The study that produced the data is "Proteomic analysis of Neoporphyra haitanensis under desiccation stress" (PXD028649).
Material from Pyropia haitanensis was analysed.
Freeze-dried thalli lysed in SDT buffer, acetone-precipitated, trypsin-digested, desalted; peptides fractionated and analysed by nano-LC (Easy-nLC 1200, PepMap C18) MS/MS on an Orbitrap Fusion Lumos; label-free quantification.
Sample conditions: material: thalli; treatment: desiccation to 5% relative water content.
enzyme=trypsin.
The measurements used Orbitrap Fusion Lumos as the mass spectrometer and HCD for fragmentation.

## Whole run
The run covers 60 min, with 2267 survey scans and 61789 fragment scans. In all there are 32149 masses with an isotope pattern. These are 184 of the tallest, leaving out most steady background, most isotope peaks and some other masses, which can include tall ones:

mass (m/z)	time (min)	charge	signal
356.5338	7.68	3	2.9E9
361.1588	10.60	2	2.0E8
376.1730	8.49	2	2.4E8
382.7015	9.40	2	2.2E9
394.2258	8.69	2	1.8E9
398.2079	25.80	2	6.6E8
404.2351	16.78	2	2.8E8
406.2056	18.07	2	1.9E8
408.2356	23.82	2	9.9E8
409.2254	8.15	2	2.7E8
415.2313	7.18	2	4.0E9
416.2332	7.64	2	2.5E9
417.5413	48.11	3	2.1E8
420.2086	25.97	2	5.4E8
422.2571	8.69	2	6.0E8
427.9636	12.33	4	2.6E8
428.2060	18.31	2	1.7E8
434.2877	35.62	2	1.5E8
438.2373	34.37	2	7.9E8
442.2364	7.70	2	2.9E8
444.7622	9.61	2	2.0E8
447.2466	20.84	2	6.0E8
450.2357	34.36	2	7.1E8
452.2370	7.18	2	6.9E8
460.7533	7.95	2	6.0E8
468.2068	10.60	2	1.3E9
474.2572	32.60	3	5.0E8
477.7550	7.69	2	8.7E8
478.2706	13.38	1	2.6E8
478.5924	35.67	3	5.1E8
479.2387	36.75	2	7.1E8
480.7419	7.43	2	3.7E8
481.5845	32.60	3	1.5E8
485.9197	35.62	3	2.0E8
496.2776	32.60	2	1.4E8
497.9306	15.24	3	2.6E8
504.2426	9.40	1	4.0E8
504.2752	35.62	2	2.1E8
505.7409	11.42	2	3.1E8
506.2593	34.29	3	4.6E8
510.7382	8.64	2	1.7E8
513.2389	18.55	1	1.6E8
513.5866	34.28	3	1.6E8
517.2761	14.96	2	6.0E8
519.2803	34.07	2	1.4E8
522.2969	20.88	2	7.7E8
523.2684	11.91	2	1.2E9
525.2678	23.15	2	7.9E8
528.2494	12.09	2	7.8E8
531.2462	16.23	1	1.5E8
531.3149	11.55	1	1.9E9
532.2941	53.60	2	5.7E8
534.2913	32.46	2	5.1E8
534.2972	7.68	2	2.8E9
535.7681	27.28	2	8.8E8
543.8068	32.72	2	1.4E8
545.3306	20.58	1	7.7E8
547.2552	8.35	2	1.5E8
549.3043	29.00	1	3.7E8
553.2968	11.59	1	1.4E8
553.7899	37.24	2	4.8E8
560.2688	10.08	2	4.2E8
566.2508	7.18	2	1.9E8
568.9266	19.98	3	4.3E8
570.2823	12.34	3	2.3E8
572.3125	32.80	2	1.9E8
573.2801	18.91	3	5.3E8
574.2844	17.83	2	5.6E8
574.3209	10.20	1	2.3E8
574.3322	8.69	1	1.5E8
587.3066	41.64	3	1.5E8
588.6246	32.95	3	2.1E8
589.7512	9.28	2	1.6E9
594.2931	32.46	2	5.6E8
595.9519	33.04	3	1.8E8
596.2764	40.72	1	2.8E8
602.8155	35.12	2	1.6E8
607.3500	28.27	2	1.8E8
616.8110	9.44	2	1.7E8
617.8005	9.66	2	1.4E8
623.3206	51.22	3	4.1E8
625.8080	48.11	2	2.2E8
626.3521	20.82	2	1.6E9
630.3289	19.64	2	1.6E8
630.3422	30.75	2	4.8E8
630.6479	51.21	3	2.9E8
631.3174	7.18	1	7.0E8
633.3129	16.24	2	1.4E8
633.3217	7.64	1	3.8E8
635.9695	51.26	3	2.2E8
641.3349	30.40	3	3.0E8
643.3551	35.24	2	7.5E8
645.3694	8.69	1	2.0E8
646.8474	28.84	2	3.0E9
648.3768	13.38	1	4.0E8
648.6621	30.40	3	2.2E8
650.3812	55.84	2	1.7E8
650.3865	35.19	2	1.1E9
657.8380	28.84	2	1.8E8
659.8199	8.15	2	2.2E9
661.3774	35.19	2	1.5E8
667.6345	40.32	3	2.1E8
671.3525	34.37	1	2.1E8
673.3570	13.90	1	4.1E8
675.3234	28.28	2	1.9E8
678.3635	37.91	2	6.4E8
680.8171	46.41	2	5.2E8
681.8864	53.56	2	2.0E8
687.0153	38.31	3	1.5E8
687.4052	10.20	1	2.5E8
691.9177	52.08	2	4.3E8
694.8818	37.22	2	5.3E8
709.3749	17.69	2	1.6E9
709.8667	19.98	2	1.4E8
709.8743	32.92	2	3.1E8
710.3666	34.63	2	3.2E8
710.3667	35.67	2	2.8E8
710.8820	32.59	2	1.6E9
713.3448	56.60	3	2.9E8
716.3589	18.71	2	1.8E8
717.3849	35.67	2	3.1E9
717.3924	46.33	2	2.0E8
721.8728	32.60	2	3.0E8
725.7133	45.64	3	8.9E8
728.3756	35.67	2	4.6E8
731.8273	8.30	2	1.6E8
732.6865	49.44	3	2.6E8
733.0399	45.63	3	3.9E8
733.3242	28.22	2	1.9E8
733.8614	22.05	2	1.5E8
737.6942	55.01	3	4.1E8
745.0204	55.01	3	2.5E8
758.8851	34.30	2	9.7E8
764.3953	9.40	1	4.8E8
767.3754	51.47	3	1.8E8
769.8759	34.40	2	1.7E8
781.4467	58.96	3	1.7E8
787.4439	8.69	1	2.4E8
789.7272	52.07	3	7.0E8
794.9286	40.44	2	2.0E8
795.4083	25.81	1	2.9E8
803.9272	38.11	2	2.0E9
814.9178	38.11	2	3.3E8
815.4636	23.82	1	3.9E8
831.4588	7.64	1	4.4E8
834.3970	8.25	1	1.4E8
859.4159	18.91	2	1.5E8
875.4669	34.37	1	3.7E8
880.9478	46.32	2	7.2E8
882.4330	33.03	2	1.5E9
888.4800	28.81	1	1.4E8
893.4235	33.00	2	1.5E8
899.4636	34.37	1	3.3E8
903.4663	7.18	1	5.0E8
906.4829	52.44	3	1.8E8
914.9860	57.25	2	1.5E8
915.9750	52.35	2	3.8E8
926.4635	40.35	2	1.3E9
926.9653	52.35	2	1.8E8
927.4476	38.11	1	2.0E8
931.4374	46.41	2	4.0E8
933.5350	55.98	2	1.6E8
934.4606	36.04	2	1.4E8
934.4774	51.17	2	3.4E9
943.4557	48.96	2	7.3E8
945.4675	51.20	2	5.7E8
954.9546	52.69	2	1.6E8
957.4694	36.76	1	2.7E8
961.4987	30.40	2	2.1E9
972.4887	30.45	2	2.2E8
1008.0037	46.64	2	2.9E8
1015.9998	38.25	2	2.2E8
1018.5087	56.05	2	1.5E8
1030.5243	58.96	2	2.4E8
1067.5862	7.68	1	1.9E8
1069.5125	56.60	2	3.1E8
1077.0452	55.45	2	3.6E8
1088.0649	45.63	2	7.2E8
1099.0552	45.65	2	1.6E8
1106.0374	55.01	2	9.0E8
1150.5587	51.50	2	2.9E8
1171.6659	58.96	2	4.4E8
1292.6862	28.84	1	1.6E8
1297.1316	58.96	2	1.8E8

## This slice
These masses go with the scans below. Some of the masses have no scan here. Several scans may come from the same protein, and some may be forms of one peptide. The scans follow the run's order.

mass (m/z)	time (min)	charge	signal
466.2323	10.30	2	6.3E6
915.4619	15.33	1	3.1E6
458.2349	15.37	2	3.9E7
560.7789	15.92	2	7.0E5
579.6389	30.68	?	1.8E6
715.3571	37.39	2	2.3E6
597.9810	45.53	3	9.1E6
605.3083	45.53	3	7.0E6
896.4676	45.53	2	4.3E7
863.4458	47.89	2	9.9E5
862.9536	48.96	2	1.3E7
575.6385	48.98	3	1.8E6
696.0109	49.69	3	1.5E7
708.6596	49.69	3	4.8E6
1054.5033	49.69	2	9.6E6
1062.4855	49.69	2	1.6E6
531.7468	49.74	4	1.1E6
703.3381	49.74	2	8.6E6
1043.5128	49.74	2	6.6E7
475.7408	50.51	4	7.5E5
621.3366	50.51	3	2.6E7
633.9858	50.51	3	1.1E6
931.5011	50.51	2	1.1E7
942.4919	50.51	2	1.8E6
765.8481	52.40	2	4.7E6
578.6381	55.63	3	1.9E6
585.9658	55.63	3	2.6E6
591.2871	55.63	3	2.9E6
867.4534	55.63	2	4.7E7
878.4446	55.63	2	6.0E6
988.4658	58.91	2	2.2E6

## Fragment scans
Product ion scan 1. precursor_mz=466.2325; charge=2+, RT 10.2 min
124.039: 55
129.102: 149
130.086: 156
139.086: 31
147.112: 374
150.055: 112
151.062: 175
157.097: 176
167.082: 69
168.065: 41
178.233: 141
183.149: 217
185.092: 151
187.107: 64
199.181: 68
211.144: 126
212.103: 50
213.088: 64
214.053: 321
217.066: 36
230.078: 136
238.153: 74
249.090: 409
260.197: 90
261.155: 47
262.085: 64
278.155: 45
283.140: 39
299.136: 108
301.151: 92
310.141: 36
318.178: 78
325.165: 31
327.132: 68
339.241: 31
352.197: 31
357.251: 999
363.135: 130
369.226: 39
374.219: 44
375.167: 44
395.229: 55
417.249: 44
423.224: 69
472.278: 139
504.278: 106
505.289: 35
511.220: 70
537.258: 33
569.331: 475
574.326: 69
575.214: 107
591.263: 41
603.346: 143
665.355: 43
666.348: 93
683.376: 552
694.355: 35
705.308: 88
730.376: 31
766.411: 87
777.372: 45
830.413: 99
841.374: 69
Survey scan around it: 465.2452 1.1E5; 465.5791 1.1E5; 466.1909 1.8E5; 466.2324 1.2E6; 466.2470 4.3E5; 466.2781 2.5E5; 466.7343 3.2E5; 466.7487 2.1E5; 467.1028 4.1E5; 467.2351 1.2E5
Possible identities: {"TM(+15.99)NPDPIK": "99%"}
Fragment annotation: y1-H2O 129.102, y1-NH3 130.086, y1 147.112, internal PI-CO 183.149, b2-CH4SO 185.092, internal PI 211.144, internal NP 212.103, internal PD 213.088, b2 249.090, y2 260.197, internal M(+15.99)N 262.085, b3-CH4SO 299.136, internal PDP 310.141, internal NPD 327.132, y3-H2O 339.241, y3 357.251, b3 363.135, internal PDPI 423.224, y4 472.278, b5-CH4SO 511.220, y5 569.331, b5 575.214, y6-NH3 666.348, y6 683.376, y7-CH4SO 766.411, y7 830.413

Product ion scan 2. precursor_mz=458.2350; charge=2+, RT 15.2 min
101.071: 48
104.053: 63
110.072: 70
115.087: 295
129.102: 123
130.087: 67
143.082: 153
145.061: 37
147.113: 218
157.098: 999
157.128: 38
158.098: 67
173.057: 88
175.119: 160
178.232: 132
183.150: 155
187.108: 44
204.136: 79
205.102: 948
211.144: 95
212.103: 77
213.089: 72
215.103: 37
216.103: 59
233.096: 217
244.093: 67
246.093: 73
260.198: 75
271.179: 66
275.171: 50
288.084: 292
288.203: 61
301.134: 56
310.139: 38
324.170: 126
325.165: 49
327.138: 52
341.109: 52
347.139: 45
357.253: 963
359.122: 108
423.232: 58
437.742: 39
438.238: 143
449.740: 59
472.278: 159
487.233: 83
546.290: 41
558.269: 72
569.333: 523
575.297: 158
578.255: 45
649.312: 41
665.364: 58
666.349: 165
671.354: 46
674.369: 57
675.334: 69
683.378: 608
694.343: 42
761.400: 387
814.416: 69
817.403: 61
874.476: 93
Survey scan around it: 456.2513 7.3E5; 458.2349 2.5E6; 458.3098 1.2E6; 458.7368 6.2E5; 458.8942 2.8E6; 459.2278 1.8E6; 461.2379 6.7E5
Relative to scan 1, this peptide measures about 16.00 Da lighter. Shared peaks include that scan's y1, y2, y3, y4, y5 and y6. Shifted by that mass: that scan's b2 to 233.096, b3 to 347.139, y7 to 814.416.
Possible identities: {"TMNPDPIK": "99%"}
Fragment annotation: immonium M 104.053, y1-H2O 129.102, y1-NH3 130.087, y1 147.113, internal PI-CO 183.150, a2 205.102, internal PI 211.144, internal NP 212.103, internal PD 213.089, b2 233.096, internal MN 246.093, y2 260.198, internal PDP 310.139, b3 347.139, y3 357.253, y4 472.278, y5 569.333, y6-H2O 665.364, y6-NH3 666.349, y6 683.378, y7 814.416
Apparently also in the isolation window: AADGDAISVHYAGK (3+, m/z 458.89): b2 143.082, y2 204.136, y3 275.171, y4 438.238, y5 575.297, y6 674.369, y7 761.400, y8 874.476

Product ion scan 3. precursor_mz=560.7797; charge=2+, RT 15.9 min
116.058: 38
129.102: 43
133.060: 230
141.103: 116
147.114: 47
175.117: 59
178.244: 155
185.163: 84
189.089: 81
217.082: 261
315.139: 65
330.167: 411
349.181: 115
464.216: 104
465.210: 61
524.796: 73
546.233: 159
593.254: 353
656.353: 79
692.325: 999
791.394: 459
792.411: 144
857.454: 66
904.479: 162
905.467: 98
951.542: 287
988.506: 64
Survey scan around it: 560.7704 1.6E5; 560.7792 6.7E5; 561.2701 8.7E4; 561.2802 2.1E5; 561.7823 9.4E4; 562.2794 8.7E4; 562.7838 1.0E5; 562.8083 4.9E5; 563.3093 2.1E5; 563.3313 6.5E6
Possible identities: {"TDLVVEDSSR": "99%"}
Fragment annotation: y1 175.117, a2 189.089, b2 217.082, b3 330.167, y3 349.181, y4 464.216, y5 593.254, y6 692.325, y7 791.394, y8 904.479

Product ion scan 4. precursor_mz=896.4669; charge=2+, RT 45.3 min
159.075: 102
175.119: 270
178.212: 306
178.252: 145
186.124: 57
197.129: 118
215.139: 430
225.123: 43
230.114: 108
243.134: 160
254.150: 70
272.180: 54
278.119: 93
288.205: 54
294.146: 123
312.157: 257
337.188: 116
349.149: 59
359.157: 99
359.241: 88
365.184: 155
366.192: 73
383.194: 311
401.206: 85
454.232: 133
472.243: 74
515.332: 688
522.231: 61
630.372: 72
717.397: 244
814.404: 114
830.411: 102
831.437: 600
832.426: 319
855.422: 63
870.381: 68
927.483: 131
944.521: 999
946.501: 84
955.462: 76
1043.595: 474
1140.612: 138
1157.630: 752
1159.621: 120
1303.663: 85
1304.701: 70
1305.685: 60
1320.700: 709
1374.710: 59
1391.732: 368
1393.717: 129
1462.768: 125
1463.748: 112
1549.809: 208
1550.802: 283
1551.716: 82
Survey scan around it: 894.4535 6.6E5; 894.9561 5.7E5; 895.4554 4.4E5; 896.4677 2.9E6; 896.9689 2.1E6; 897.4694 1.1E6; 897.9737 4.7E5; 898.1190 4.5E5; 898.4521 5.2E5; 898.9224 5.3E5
Possible identities: {"EISAAYNVLNSDGVALR": "99%"}
Fragment annotation: internal SA 159.075, y1 175.119, a2 215.139, b2-H2O 225.123, internal SAA 230.114, b2 243.134, y2 288.205, b3-H2O 312.157, internal SDGV 359.157, y3 359.241, b4-H2O 383.194, b4 401.206, b5-H2O 454.232, b5 472.243, y5 515.332, y6 630.372, y7 717.397, y8-NH3 814.404, b8-H2O 830.411, y8 831.437, y9-NH3 927.483, y9 944.521, y10 1043.595, y11-NH3 1140.612, y11 1157.630, y12-NH3 1303.663, y12 1320.700, y13-NH3 1374.710, y13 1391.732, y14 1462.768, y15 1549.809, y15 isotope 1550.802

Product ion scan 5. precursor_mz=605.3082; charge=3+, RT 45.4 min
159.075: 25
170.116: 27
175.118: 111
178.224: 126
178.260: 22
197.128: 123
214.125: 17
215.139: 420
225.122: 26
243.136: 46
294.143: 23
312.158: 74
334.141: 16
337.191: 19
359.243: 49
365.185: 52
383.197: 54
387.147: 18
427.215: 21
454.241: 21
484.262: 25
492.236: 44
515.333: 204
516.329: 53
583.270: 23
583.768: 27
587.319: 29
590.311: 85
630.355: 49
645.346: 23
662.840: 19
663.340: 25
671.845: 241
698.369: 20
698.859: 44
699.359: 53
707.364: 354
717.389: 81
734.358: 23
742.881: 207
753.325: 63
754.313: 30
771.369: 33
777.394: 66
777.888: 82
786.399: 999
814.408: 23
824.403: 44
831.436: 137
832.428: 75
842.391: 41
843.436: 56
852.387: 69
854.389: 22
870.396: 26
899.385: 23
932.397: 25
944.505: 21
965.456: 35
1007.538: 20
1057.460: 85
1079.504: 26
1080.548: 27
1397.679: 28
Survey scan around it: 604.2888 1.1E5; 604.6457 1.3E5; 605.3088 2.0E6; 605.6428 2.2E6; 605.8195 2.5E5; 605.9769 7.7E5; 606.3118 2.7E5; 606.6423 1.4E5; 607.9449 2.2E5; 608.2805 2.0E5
Possible identities: not identified

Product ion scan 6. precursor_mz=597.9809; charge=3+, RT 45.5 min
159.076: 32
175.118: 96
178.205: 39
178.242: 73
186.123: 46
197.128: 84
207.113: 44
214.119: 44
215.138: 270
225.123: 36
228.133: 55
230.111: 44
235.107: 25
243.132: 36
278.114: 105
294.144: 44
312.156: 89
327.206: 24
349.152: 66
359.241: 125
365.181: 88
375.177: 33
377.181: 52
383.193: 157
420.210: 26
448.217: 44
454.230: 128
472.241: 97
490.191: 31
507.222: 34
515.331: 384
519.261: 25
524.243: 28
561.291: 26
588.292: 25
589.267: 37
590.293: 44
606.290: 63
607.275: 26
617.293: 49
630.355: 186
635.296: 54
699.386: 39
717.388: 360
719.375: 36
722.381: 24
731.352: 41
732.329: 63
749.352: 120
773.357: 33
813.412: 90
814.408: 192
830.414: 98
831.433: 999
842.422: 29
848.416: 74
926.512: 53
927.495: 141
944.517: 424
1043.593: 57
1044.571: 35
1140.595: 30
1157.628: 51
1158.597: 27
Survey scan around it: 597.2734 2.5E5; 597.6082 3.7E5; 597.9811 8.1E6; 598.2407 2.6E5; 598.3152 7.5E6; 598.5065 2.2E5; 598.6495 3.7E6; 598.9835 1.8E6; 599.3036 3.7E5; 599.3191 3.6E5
Same neutral mass as scan 4, at another charge and at about the same time. The peaks in common include that scan's y1, y3, y5, y7, y8, y9, y10 and y11.
Possible identities: {"EISAAYNVLNSDGVALR": "99%"}
Fragment annotation: internal SA 159.076, y1 175.118, internal NV-CO 186.123, internal AY-CO 207.113, internal NV 214.119, a2 215.138, b2-H2O 225.123, internal LN 228.133, internal AY 235.107, b2 243.132, internal YN 278.114, b3-H2O 312.156, internal NVL 327.206, internal AYN 349.152, y3 359.241, internal YNV 377.181, b4-H2O 383.193, internal AYNV 448.217, b5-H2O 454.230, b5 472.241, y5 515.331, b6-H2O 617.293, y6 630.355, y7-H2O 699.386, y7 717.388, b7-NH3 732.329, b7 749.352, y8-H2O 813.412, y8-NH3 814.408, b8-H2O 830.414, y8 831.433, b8 848.416, y9-H2O 926.512, y9-NH3 927.495, y9 944.517, y10 1043.593, y11-NH3 1140.595, y11 1157.628

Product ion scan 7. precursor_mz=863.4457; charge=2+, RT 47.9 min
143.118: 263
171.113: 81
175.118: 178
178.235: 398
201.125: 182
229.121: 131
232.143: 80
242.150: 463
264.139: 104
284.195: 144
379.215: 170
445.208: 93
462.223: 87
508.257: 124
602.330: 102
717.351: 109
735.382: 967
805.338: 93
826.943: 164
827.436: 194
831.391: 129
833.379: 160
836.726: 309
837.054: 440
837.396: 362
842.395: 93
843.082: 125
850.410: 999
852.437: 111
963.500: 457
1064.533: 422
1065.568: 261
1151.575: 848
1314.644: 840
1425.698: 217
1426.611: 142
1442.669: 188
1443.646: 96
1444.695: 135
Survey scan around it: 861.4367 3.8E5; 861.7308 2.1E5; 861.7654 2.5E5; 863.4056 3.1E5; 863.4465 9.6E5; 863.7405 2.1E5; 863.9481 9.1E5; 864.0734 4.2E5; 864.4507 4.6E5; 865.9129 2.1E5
Possible identities: {"GIIQYSTIN(+0.98)NLEFGR": "98%"}
Fragment annotation: a2 143.118, b2 171.113, y1 175.118, internal IN(+0.98)-CO 201.125, internal IN(+0.98) 229.121, y2 232.143, internal IQ 242.150, b3 284.195, y3 379.215, y4 508.257, y6 735.382, y7-NH3 833.379, y7 850.410, y8 963.500, y9 1064.533, y10 1151.575, y11 1314.644, y12-NH3 1425.698, y12 1442.669

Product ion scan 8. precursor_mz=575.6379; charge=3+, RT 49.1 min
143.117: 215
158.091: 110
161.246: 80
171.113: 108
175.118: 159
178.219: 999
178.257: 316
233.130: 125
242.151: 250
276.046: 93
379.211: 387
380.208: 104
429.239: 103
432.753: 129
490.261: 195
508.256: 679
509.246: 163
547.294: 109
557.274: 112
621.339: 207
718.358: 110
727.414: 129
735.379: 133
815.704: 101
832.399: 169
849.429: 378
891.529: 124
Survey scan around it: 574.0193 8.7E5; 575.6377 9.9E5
Relative to scan 7, this peptide measures about 0.98 Da lighter. Shared peaks include scan 7's b2, y1, y3, y4 and y6. Shifted by that mass: that scan's y7 to 849.429.
Possible identities: {"GIIQYSTINNLEFGR": "99%"}
Fragment annotation: a2 143.117, y1-NH3 158.091, b2 171.113, y1 175.118, internal IQ 242.151, y3 379.211, y4 508.256, y5 621.339, y6-NH3 718.358, y6 735.379, y7-NH3 832.399, y7 849.429

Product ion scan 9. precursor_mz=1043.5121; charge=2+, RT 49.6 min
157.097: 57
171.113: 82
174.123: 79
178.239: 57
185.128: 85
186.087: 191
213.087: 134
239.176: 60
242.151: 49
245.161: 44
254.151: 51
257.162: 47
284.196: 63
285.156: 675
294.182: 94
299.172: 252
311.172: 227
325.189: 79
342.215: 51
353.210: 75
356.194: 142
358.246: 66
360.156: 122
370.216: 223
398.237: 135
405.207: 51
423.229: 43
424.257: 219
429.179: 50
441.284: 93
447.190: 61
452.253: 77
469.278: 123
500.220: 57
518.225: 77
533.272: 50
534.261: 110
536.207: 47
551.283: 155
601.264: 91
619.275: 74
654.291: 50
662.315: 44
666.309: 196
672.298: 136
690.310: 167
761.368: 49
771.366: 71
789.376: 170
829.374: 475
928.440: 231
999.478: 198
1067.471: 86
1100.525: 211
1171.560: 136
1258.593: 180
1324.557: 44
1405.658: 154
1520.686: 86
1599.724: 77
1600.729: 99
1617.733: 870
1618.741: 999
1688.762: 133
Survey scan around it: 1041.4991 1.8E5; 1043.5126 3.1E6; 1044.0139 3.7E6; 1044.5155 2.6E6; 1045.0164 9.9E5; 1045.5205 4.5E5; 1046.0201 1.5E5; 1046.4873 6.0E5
Possible identities: {"VGQLAPDFSATAVYDQEFK": "99%"}
Fragment annotation: b2 157.097, internal AV 171.113, internal LA 185.128, internal GQ 186.087, internal PD 213.087, internal QL 242.151, a3 257.162, b3 285.156, y2 294.182, internal GQL 299.172, internal PDF 360.156, b4 398.237, y3-H2O 405.207, y3 423.229, a5 441.284, internal PDFS 447.190, b5-NH3 452.253, b5 469.278, internal PDFSA 518.225, y4-H2O 533.272, y4-NH3 534.261, y4 551.283, internal PDFSAT 619.275, y5 666.309, y6 829.374, y7 928.440, y8 999.478, y9 1100.525, y10 1171.560, y11 1258.593, y12 1405.658, y13 1520.686, y14-H2O 1599.724, y14-NH3 1600.729, y14 1617.733, y14 isotope 1618.741, y15 1688.762

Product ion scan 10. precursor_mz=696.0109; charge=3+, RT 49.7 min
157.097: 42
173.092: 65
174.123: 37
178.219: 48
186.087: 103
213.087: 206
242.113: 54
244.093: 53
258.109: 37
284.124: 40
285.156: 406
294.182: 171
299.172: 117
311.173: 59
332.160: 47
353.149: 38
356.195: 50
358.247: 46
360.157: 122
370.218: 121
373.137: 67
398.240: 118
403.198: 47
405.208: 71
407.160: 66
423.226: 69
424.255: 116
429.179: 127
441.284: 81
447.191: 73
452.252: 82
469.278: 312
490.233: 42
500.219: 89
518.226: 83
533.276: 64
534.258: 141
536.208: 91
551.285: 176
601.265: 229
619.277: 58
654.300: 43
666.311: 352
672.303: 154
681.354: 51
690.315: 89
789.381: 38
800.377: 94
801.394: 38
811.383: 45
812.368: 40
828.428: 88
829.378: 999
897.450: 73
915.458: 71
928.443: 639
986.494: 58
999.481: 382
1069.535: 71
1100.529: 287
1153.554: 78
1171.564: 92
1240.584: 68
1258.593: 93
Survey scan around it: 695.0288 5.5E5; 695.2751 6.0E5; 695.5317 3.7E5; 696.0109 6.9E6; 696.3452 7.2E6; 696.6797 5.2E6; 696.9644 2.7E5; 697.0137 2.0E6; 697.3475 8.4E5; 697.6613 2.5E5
Same neutral mass as scan 9, at another charge and at about the same time. Recurring here: scan 9's y4, y5, y6, y7, y8, y9, y10 and y11.
Possible identities: {"VGQLAPDFSATAVYDQEFK": "99%"}
Fragment annotation: b2 157.097, internal AT 173.092, internal GQ 186.087, internal PD 213.087, internal DQ 244.093, internal QE 258.109, internal APD 284.124, b3 285.156, y2 294.182, internal GQL 299.172, internal PDF 360.157, internal DQE 373.137, b4 398.240, internal YDQ 407.160, y3 423.226, a5 441.284, internal PDFS 447.191, b5-NH3 452.252, b5 469.278, internal PDFSA 518.226, y4-H2O 533.276, y4-NH3 534.258, y4 551.285, internal PDFSAT 619.277, y5 666.311, b7 681.354, y14-H2O 2+ 800.377, b8 828.428, y6 829.378, b9-H2O 897.450, b9 915.458, y7 928.443, b10 986.494, y8 999.481, b11-H2O 1069.535, y9 1100.529, y10-H2O 1153.554, y10 1171.564, y11-H2O 1240.584, y11 1258.593

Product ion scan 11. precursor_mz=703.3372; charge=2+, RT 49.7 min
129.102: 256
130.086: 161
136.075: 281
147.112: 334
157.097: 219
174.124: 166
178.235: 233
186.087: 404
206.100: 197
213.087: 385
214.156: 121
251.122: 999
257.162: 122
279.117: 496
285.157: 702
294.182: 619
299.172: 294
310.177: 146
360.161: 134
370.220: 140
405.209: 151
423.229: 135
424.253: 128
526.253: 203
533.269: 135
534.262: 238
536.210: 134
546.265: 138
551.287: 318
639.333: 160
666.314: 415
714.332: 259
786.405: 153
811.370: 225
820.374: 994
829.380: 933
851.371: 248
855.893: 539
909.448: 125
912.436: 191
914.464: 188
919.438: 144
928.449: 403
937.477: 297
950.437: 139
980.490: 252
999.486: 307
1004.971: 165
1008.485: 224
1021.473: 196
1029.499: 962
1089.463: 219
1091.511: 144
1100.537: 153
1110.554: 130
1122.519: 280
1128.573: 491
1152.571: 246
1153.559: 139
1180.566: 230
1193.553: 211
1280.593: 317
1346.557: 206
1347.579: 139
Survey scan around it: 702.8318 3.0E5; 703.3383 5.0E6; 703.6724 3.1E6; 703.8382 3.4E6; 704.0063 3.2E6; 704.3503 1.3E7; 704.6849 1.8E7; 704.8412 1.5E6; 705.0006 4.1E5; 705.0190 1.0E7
Compared with scan 9, the neutral mass is about 680.35 Da lighter. The two peak together, so the shorter may have broken off the longer in the ion source. Shared peaks include scan 9's y2, y3, y4, y5, y6, y7, y8 and y9.
Possible identities: {"FSATAVYDQEFK": "99%"}
Fragment annotation: y1-H2O 129.102, y1-NH3 130.086, immonium Y 136.075, y1 147.112, y2 294.182, y3 423.229, y4-NH3 534.262, y4 551.287, y5 666.314, y6-H2O 811.370, y6 829.380, y7 928.449, y8 999.486, y9 1100.537, y10-H2O 1153.559

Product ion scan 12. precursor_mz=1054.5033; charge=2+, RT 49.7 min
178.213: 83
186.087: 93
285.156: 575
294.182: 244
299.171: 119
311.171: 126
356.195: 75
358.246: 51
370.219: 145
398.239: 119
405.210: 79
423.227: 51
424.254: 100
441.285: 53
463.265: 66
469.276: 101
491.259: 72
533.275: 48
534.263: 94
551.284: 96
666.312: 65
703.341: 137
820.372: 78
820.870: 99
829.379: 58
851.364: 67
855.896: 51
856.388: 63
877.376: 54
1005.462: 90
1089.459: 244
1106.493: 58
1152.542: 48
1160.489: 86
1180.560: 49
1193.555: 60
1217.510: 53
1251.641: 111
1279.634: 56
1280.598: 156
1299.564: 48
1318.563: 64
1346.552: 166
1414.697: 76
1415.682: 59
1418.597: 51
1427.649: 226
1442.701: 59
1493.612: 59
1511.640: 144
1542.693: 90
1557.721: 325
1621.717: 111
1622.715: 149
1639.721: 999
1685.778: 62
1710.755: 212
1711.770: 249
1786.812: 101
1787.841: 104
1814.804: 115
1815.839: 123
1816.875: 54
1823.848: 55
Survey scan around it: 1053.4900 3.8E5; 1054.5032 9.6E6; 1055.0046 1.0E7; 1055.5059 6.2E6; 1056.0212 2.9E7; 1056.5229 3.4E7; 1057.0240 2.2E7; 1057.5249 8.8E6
Possible identities: unassigned

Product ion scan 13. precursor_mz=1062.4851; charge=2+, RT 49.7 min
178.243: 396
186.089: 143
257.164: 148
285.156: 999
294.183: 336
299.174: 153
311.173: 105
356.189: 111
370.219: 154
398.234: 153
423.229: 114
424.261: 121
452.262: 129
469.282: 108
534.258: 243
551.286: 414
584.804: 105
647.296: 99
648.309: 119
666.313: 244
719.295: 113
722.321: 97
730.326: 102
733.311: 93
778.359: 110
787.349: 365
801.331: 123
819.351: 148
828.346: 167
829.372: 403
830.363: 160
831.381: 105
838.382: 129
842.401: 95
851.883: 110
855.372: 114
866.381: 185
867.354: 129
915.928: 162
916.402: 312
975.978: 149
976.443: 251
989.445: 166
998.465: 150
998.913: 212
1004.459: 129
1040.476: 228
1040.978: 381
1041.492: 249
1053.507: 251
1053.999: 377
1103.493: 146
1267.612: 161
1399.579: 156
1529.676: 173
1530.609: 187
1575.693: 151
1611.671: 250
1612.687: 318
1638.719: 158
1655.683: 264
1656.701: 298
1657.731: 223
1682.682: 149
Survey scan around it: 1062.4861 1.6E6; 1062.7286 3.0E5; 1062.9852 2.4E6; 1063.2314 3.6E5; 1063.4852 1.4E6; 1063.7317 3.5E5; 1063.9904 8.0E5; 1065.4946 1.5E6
Against scan 10, this peptide measures about 37.94 Da heavier. The peaks in common include scan 10's b3, b4, b5, y2, y3, y4, y5 and y6. Moved by the same mass: that scan's b7 to 719.295, b8 to 866.381.
Possible identities: {"VGQLAPDFSATAVYDQEFK with a calcium ion in place of two protons (+37.947 Da) (unlocalised)": "90%"}
Fragment annotation: a3 257.164, b3 285.156, y2 294.183, internal GQL 299.174, b4 398.234, y3 423.229, b5 469.282, y4-NH3 534.258, y4 551.286, y5-H2O 648.309, y5 666.313, b7 719.295, y14-H2O 2+ 819.351, y14 2+ 828.346, y6 829.372, a8 838.382, b8 866.381, y14 1655.683, y14 isotope 1656.701

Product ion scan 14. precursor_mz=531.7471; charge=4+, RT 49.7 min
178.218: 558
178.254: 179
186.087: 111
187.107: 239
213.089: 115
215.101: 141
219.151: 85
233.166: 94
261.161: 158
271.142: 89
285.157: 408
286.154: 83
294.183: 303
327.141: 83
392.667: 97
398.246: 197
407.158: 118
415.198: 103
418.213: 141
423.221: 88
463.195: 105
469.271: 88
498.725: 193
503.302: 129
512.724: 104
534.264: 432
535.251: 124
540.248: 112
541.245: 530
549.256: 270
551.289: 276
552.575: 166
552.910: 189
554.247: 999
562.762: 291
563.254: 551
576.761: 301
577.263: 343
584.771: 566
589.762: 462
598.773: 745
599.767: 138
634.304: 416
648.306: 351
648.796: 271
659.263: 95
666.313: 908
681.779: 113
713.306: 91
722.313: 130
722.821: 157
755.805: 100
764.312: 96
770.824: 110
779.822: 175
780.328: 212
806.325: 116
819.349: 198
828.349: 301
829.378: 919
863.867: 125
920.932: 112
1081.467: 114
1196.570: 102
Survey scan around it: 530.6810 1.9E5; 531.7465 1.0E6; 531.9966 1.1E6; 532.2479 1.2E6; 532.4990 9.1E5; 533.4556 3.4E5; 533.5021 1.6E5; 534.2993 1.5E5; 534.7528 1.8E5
Same neutral mass as scan 13, at another charge and at about the same time. The peaks in common include that scan's b3, b5, y2, y3, y4, y5, y6 and y14 2+.
Possible identities: {"VGQLAPDFSATAVYDQEFK plus a calcium ion in place of two protons (+37.947 Da), site not determined": "90%"}
Fragment annotation: b3 285.157, y2 294.183, b4 398.246, internal YDQ 407.158, y6 2+ 415.198, y3 423.221, b5 469.271, y4-NH3 534.264, y4 551.289, y5-H2O 648.306, y5 666.313, y13-H2O 2+ 770.824, y13 2+ 779.822, y13 2+ isotope 780.328, y14-H2O 2+ 819.349, y14 2+ 828.349, y6 829.378, y15 2+ 863.867

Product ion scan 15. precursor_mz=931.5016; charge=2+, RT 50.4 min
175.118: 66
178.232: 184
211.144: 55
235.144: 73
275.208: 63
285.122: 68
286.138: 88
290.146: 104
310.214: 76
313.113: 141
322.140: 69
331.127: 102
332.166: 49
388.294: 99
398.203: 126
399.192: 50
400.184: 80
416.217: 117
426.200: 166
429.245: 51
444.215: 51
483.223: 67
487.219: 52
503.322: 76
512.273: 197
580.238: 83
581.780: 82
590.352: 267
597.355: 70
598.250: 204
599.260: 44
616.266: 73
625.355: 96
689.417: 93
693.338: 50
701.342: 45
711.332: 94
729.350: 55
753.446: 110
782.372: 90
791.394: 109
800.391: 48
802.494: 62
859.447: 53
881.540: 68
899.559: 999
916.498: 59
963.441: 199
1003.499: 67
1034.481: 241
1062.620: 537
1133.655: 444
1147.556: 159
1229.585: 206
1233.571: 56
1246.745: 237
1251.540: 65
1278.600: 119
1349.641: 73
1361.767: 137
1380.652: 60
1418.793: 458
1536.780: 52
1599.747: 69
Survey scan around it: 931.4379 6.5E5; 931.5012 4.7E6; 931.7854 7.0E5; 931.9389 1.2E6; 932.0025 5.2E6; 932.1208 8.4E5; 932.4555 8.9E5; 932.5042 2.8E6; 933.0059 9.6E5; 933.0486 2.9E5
Possible identities: {"ESGGLGDLAYPLVSDLKK": "99%"}
Fragment annotation: internal PL 211.144, y2 275.208, internal LGD 286.138, internal PLV 310.214, b4-H2O 313.113, b4 331.127, y3 388.294, a5 416.217, b5-H2O 426.200, b5 444.215, b6-H2O 483.223, y4 503.322, internal PLVSD 512.273, y5 590.352, b7-H2O 598.250, b7 616.266, internal PLVSDL 625.355, y6 689.417, b8-H2O 711.332, b8 729.350, b9-H2O 782.372, b9 800.391, y7 802.494, y8-H2O 881.540, y8 899.559, b10 963.441, y9 1062.620, y10 1133.655, y11 1246.745, y12 1361.767, y13 1418.793
Apparently also in the isolation window: YVSYAMIAGDSSVLDDR (2+, m/z 931.44): y1 175.118, y2 290.146, y7 791.394, y10 1034.481, y11 1147.556, y12 1278.600, y13 1349.641, y15 1599.747

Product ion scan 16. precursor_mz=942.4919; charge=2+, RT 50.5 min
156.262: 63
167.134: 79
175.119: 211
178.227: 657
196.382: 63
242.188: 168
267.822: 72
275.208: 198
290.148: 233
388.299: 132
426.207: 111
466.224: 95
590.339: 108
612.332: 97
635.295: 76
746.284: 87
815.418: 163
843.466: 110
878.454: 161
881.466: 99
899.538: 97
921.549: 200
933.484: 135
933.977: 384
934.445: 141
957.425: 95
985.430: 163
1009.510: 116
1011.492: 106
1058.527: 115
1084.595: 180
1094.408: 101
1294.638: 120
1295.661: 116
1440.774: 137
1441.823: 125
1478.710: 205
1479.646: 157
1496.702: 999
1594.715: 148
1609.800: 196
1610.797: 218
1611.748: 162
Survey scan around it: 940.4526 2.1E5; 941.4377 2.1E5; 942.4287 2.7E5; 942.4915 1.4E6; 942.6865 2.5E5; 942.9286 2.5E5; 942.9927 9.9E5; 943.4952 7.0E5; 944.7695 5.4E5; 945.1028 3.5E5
Possible identities: {"ESGGLGDLAYPLVSDLKK with a sodium ion in place of a proton (+21.982 Da); the site is not settled": "40%"}
Fragment annotation: y2 275.208, y3 388.299, b5-H2O 426.207, y5 612.332, y8 921.549, precursor-H2O 2+ 933.484, precursor-NH3 2+ 933.977, y9 1084.595, y13 1440.774, b15-H2O 1478.710, b15 1496.702, b16 1609.800, b16 isotope 1610.797

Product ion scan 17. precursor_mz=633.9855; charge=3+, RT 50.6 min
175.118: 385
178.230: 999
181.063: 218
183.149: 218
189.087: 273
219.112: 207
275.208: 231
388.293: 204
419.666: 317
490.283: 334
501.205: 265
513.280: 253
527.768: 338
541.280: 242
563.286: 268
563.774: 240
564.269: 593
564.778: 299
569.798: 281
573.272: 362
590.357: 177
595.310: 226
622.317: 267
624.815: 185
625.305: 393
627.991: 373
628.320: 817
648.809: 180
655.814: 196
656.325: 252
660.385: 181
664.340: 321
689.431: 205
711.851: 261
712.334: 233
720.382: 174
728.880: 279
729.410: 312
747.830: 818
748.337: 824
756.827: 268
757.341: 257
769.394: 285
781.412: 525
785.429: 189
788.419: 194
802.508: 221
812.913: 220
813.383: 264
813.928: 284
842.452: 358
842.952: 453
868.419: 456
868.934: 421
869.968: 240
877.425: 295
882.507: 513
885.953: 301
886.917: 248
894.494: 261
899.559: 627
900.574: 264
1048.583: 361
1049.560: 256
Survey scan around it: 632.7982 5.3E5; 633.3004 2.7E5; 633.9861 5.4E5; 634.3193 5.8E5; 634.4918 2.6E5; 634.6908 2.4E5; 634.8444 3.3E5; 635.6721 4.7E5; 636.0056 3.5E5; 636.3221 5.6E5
Compared with scan 15, this peptide measures about 37.95 Da heavier. The peaks in common include scan 15's y2, y3, y5, y6, y7 and y8.
Possible identities: {"ESGGLGDLAYPLVSDLKK with a calcium ion in place of two protons (+37.947 Da) (unlocalised)": "90%"}
Fragment annotation: a2 189.087, y2 275.208, y3 388.293, y5 590.357, precursor-H2O 3+ 627.991, precursor-NH3 3+ 628.320, y6 689.431, y13 2+ 728.880, y14 2+ 785.429, y7 802.508, y15 2+ 813.928, y16 2+ 842.452, y16 2+ isotope 842.952, b17-H2O 2+ 868.419, b17 2+ 877.425, y17 2+ 885.953, y8 899.559

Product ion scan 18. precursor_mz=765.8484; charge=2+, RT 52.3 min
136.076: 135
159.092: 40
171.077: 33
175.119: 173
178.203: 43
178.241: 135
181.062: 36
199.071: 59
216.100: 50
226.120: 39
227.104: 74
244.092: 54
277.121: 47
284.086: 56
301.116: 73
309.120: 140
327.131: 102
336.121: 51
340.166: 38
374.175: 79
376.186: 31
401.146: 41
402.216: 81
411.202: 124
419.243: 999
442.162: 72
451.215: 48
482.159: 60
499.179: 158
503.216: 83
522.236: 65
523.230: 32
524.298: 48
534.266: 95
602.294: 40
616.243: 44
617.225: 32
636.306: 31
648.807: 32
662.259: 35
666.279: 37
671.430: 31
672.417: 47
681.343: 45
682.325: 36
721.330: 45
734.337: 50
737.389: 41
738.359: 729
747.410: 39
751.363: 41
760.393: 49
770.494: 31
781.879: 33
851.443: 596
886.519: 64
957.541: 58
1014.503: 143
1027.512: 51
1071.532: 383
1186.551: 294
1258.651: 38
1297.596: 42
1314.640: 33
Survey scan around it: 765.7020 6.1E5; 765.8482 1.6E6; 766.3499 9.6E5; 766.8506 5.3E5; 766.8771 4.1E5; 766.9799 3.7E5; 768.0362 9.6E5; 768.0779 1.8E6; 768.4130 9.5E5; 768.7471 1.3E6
Possible identities: {"ESQDGYLGFDPFR": "99%"}
Fragment annotation: immonium Y 136.076, y1 175.119, b2-H2O 199.071, internal SQ 216.100, internal QD 244.092, internal QDG 301.116, b3-H2O 327.131, internal DGY 336.121, y3-NH3 402.216, y3 419.243, b4-H2O 442.162, b5-H2O 499.179, y4 534.266, y11-H2O 2+ 648.807, y5 681.343, y6-NH3 721.330, y6 738.359, y7 851.443, y8 1014.503, y9 1071.532, y10 1186.551, y11-NH3 1297.596

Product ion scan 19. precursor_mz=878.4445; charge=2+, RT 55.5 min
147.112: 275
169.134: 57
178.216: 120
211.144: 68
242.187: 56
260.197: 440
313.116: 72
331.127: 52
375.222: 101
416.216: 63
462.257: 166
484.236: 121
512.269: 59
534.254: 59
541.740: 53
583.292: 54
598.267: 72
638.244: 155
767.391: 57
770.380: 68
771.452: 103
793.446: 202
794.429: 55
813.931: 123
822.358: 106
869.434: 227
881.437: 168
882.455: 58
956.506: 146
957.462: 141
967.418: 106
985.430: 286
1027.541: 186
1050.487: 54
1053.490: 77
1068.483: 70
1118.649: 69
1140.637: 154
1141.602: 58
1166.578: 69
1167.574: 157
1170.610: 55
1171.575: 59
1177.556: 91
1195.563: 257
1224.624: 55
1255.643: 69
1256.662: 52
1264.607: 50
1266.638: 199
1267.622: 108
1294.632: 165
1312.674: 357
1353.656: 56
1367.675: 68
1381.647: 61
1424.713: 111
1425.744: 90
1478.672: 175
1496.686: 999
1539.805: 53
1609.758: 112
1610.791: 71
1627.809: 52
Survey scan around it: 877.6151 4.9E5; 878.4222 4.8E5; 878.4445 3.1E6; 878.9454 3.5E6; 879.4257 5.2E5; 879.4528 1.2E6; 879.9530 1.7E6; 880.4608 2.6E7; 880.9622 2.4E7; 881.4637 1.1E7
Compared with scan 15, this peptide measures about 106.11 Da lighter. The peaks in common include that scan's b4. Moved by the same mass: that scan's y12 to 1255.643 (y11 here), y13 to 1312.674 (y12 here).
Possible identities: {"ESGGLGDLAYPLVSDLK with a sodium ion in place of a proton (+21.982 Da) (unlocalised)": "90%"}
Fragment annotation: y1 147.112, internal PL 211.144, y2-H2O 242.187, y2 260.197, b4-H2O 313.116, b4 331.127, y3 375.222, y4 462.257, internal PLVSD 512.269, b7 638.244, y7 771.452, y16 2+ 813.931, b9 822.358, precursor-H2O 2+ 869.434, b10-H2O 967.418, b10 985.430, y10 1118.649, b12-H2O 1177.556, b12 1195.563, y11 1255.643, a13 1266.638, b13 1294.632, y12 1312.674, b14 1381.647, y13 1425.744, b15-H2O 1478.672, b15 1496.686, y15 1539.805, b16 1609.758

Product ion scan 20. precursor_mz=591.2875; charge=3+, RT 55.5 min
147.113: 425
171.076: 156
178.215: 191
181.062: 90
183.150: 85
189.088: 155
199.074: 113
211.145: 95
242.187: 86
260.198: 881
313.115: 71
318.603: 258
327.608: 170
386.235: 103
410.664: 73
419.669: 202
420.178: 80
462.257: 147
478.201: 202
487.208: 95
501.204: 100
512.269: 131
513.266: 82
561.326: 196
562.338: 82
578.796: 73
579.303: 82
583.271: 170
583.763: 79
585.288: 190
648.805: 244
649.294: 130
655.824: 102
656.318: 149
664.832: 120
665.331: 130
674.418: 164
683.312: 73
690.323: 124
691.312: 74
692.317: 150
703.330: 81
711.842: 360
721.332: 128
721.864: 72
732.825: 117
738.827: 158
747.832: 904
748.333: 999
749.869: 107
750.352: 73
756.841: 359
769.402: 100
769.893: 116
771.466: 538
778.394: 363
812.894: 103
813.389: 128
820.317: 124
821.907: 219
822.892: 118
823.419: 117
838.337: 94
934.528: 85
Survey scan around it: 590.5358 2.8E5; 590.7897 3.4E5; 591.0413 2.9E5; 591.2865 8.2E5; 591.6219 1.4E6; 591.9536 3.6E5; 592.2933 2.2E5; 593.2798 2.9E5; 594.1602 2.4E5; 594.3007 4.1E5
Compared with scan 17, the neutral mass is about 128.09 Da lighter. Shifted by that mass: scan 17's y2 to 147.113 (y1 here), y3 to 260.198 (y2 here), y5 to 462.257 (y4 here), y6 to 561.326 (y5 here), y7 to 674.418 (y6 here).
Possible identities: {"ESGGLGDLAYPLVSDLK plus a calcium ion in place of two protons (+37.947 Da), site not determined": "90%"}
Fragment annotation: y1 147.113, a2 189.088, b2-H2O 199.074, y2-H2O 242.187, y2 260.198, b4-H2O 313.115, y7 2+ 386.235, y4 462.257, y5 561.326, precursor-H2O 3+ 585.288, y12-H2O 2+ 655.824, y12-NH3 2+ 656.318, y12 2+ 664.832, y12 2+ isotope 665.331, y6 674.418, y14 2+ 749.869, y7 771.466, y15 2+ 778.394, y16-H2O 2+ 812.894, y16-NH3 2+ 813.389, b9-H2O 820.317, y16 2+ 821.907, b9 838.337, y8 934.528

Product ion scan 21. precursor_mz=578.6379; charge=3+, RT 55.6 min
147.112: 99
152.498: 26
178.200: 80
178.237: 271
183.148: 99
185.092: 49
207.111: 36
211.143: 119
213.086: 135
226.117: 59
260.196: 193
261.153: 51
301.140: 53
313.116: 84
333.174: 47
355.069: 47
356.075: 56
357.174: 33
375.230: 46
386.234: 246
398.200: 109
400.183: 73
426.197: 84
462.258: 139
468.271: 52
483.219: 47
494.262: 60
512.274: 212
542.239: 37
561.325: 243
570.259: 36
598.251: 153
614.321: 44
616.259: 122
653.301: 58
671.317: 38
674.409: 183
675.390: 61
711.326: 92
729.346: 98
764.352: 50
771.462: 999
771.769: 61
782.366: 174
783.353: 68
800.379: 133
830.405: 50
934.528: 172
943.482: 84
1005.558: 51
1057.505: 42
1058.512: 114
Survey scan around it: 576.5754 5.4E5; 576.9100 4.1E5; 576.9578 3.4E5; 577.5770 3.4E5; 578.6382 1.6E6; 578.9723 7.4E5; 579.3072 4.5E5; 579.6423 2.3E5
Against scan 19, the neutral mass is about 21.98 Da lighter. Shared peaks include that scan's y1, y2, y3, y4 and y7. Shifted by that mass: that scan's b7 to 616.259, b9 to 800.379.
Possible identities: {"ESGGLGDLAYPLVSDLK": "99%"}
Fragment annotation: y1 147.112, internal PL-CO 183.148, internal PL 211.143, y2 260.196, b4-H2O 313.116, y3 375.230, y7 2+ 386.234, b5-H2O 426.197, y4 462.258, b6-H2O 483.219, internal PLVSD 512.274, y5 561.325, b7-H2O 598.251, b7 616.259, y6 674.409, b8-H2O 711.326, b8 729.346, y7 771.462, b9-H2O 782.366, b9 800.379, y8 934.528, y9 1005.558

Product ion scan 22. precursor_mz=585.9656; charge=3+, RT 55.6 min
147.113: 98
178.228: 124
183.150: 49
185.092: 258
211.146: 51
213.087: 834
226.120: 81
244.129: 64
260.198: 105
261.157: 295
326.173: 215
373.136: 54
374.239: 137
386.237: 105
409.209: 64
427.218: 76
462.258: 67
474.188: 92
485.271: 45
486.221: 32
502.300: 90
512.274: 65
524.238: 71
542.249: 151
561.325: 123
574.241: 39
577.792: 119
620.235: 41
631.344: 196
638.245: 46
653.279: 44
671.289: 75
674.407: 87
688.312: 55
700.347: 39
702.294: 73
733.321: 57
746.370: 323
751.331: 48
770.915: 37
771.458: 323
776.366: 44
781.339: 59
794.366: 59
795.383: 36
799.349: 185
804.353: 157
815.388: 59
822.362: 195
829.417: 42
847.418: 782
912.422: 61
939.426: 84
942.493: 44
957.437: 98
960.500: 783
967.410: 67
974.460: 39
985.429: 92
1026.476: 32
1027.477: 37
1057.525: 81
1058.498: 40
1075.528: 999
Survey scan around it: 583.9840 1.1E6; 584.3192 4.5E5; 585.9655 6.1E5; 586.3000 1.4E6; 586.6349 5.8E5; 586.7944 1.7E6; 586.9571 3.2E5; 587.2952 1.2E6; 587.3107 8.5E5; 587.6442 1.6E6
Same neutral mass as scan 19, in a different charge state and at about the same time. Shared peaks include scan 19's b7, b9, b10, y1, y2, y4 and y7.
Possible identities: {"ESGGLGDLAYPLVSDLK, carrying a sodium ion in place of a proton (+21.982 Da) at an undetermined site": "90%"}
Fragment annotation: y1 147.113, y2 260.198, y7 2+ 386.237, y4 462.258, y5 561.325, b7-H2O 620.235, b7 638.245, y6 674.407, b8-H2O 733.321, b8 751.331, y7 771.458, a9 794.366, b9-H2O 804.353, b9 822.362, a10 957.437, b10-H2O 967.410, b10 985.429

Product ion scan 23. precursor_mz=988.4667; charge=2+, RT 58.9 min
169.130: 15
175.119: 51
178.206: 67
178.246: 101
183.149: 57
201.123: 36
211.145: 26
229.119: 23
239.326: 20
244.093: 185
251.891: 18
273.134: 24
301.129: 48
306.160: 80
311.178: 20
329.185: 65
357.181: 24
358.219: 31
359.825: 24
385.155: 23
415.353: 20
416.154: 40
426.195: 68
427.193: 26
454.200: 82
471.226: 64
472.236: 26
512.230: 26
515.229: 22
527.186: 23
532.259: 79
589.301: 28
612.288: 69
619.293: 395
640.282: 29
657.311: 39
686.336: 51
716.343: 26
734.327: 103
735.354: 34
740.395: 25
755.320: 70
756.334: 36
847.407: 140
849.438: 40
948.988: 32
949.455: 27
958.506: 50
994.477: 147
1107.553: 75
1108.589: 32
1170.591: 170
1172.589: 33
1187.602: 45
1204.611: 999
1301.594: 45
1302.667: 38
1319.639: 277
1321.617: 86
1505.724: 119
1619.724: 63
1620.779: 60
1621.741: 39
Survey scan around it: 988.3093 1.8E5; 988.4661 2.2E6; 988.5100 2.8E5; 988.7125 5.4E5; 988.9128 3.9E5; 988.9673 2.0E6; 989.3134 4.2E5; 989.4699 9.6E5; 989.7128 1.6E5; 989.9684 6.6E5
Possible identities: {"AGDLNWDPLFLDSPEMR": "99%"}
Fragment annotation: y1 175.119, internal PL-CO 183.149, internal PL 211.145, internal DL 229.119, b3 244.093, y2 306.160, a4 329.185, b4 357.181, b5-NH3 454.200, b5 471.226, y4-NH3 515.229, y4 532.259, y5 619.293, b6-NH3 640.282, b6 657.311, y6 734.327, b7-NH3 755.320, y7 847.407, y8 994.477, y9 1107.553, y10-NH3 1187.602, y10 1204.611, y11 1319.639, y12 1505.724

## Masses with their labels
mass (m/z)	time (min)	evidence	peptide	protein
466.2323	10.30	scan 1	TM(+15.99)NPDPIK	ycf42
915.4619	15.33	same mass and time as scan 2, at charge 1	TMNPDPIK	ycf42
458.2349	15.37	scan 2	TMNPDPIK	ycf42
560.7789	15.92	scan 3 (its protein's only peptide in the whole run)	TDLVVEDSSR	Uncharacterized protein (A0ACC3C4U7) (rests on one peptide)
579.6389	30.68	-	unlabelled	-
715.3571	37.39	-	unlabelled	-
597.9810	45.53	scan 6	EISAAYNVLNSDGVALR	ycf42
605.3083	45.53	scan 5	unlabelled	-
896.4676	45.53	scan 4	EISAAYNVLNSDGVALR	ycf42
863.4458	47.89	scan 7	GIIQYSTIN(+0.98)NLEFGR	ycf42
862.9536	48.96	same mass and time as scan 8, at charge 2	GIIQYSTINNLEFGR	ycf42
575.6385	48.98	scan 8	GIIQYSTINNLEFGR	ycf42
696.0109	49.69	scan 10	VGQLAPDFSATAVYDQEFK	ycf42
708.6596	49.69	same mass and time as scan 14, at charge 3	VGQLAPDFSATAVYDQEFK with a calcium ion in place of two protons (+37.947 Da); the site is not settled	ycf42
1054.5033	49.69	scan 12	unlabelled	-
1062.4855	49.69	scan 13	VGQLAPDFSATAVYDQEFK with a calcium ion in place of two protons (+37.947 Da); the site is not settled	ycf42
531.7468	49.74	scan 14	VGQLAPDFSATAVYDQEFK, carrying a calcium ion in place of two protons (+37.947 Da) at an undetermined site	ycf42
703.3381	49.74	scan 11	FSATAVYDQEFK	ycf42
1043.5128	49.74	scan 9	VGQLAPDFSATAVYDQEFK	ycf42
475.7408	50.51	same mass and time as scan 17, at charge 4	ESGGLGDLAYPLVSDLKK with a calcium ion in place of two protons (+37.947 Da) (unlocalised)	a variant or close relative of ycf42
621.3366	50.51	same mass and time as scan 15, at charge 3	ESGGLGDLAYPLVSDLKK	a variant or close relative of ycf42
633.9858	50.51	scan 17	ESGGLGDLAYPLVSDLKK, carrying a calcium ion in place of two protons (+37.947 Da) at an undetermined site	a variant or close relative of ycf42
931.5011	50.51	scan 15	ESGGLGDLAYPLVSDLKK	a variant or close relative of ycf42
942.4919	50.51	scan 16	ESGGLGDLAYPLVSDLKK with a sodium ion in place of a proton (+21.982 Da) (unlocalised) (only a guess)	a variant or close relative of ycf42, if the peptide is right
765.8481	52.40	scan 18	ESQDGYLGFDPFR	Uncharacterized protein (A0ACC3C5V3)
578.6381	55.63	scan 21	ESGGLGDLAYPLVSDLK	a variant or close relative of ycf42
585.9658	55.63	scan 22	ESGGLGDLAYPLVSDLK with a sodium ion in place of a proton (+21.982 Da) (unlocalised)	a variant or close relative of ycf42
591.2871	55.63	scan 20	ESGGLGDLAYPLVSDLK + a calcium ion in place of two protons (+37.947 Da) (site open)	a variant or close relative of ycf42
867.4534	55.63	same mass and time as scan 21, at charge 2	ESGGLGDLAYPLVSDLK	a variant or close relative of ycf42
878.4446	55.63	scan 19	ESGGLGDLAYPLVSDLK plus a sodium ion in place of a proton (+21.982 Da), site not determined	a variant or close relative of ycf42
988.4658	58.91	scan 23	AGDLNWDPLFLDSPEMR	Uncharacterized protein (A0ACC3C5V3)

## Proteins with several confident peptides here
- Scans 1, 2, 4, 6, 7, 8, 9, 10, 11, 13, 14, 15, 17, 19, 20, 21 and 22: 7 peptides of Putative peroxiredoxin ycf42 (ycf42, Q1XDL4, Pyropia yezoensis) or of its close relatives. Scan 16 may belong here too.
- Scans 18 and 23: 2 peptides of Uncharacterized protein (I4F81_008211, A0ACC3C5V3, Pyropia yezoensis). These scans cover residues 77-89 and 172-188 of its 227 residues.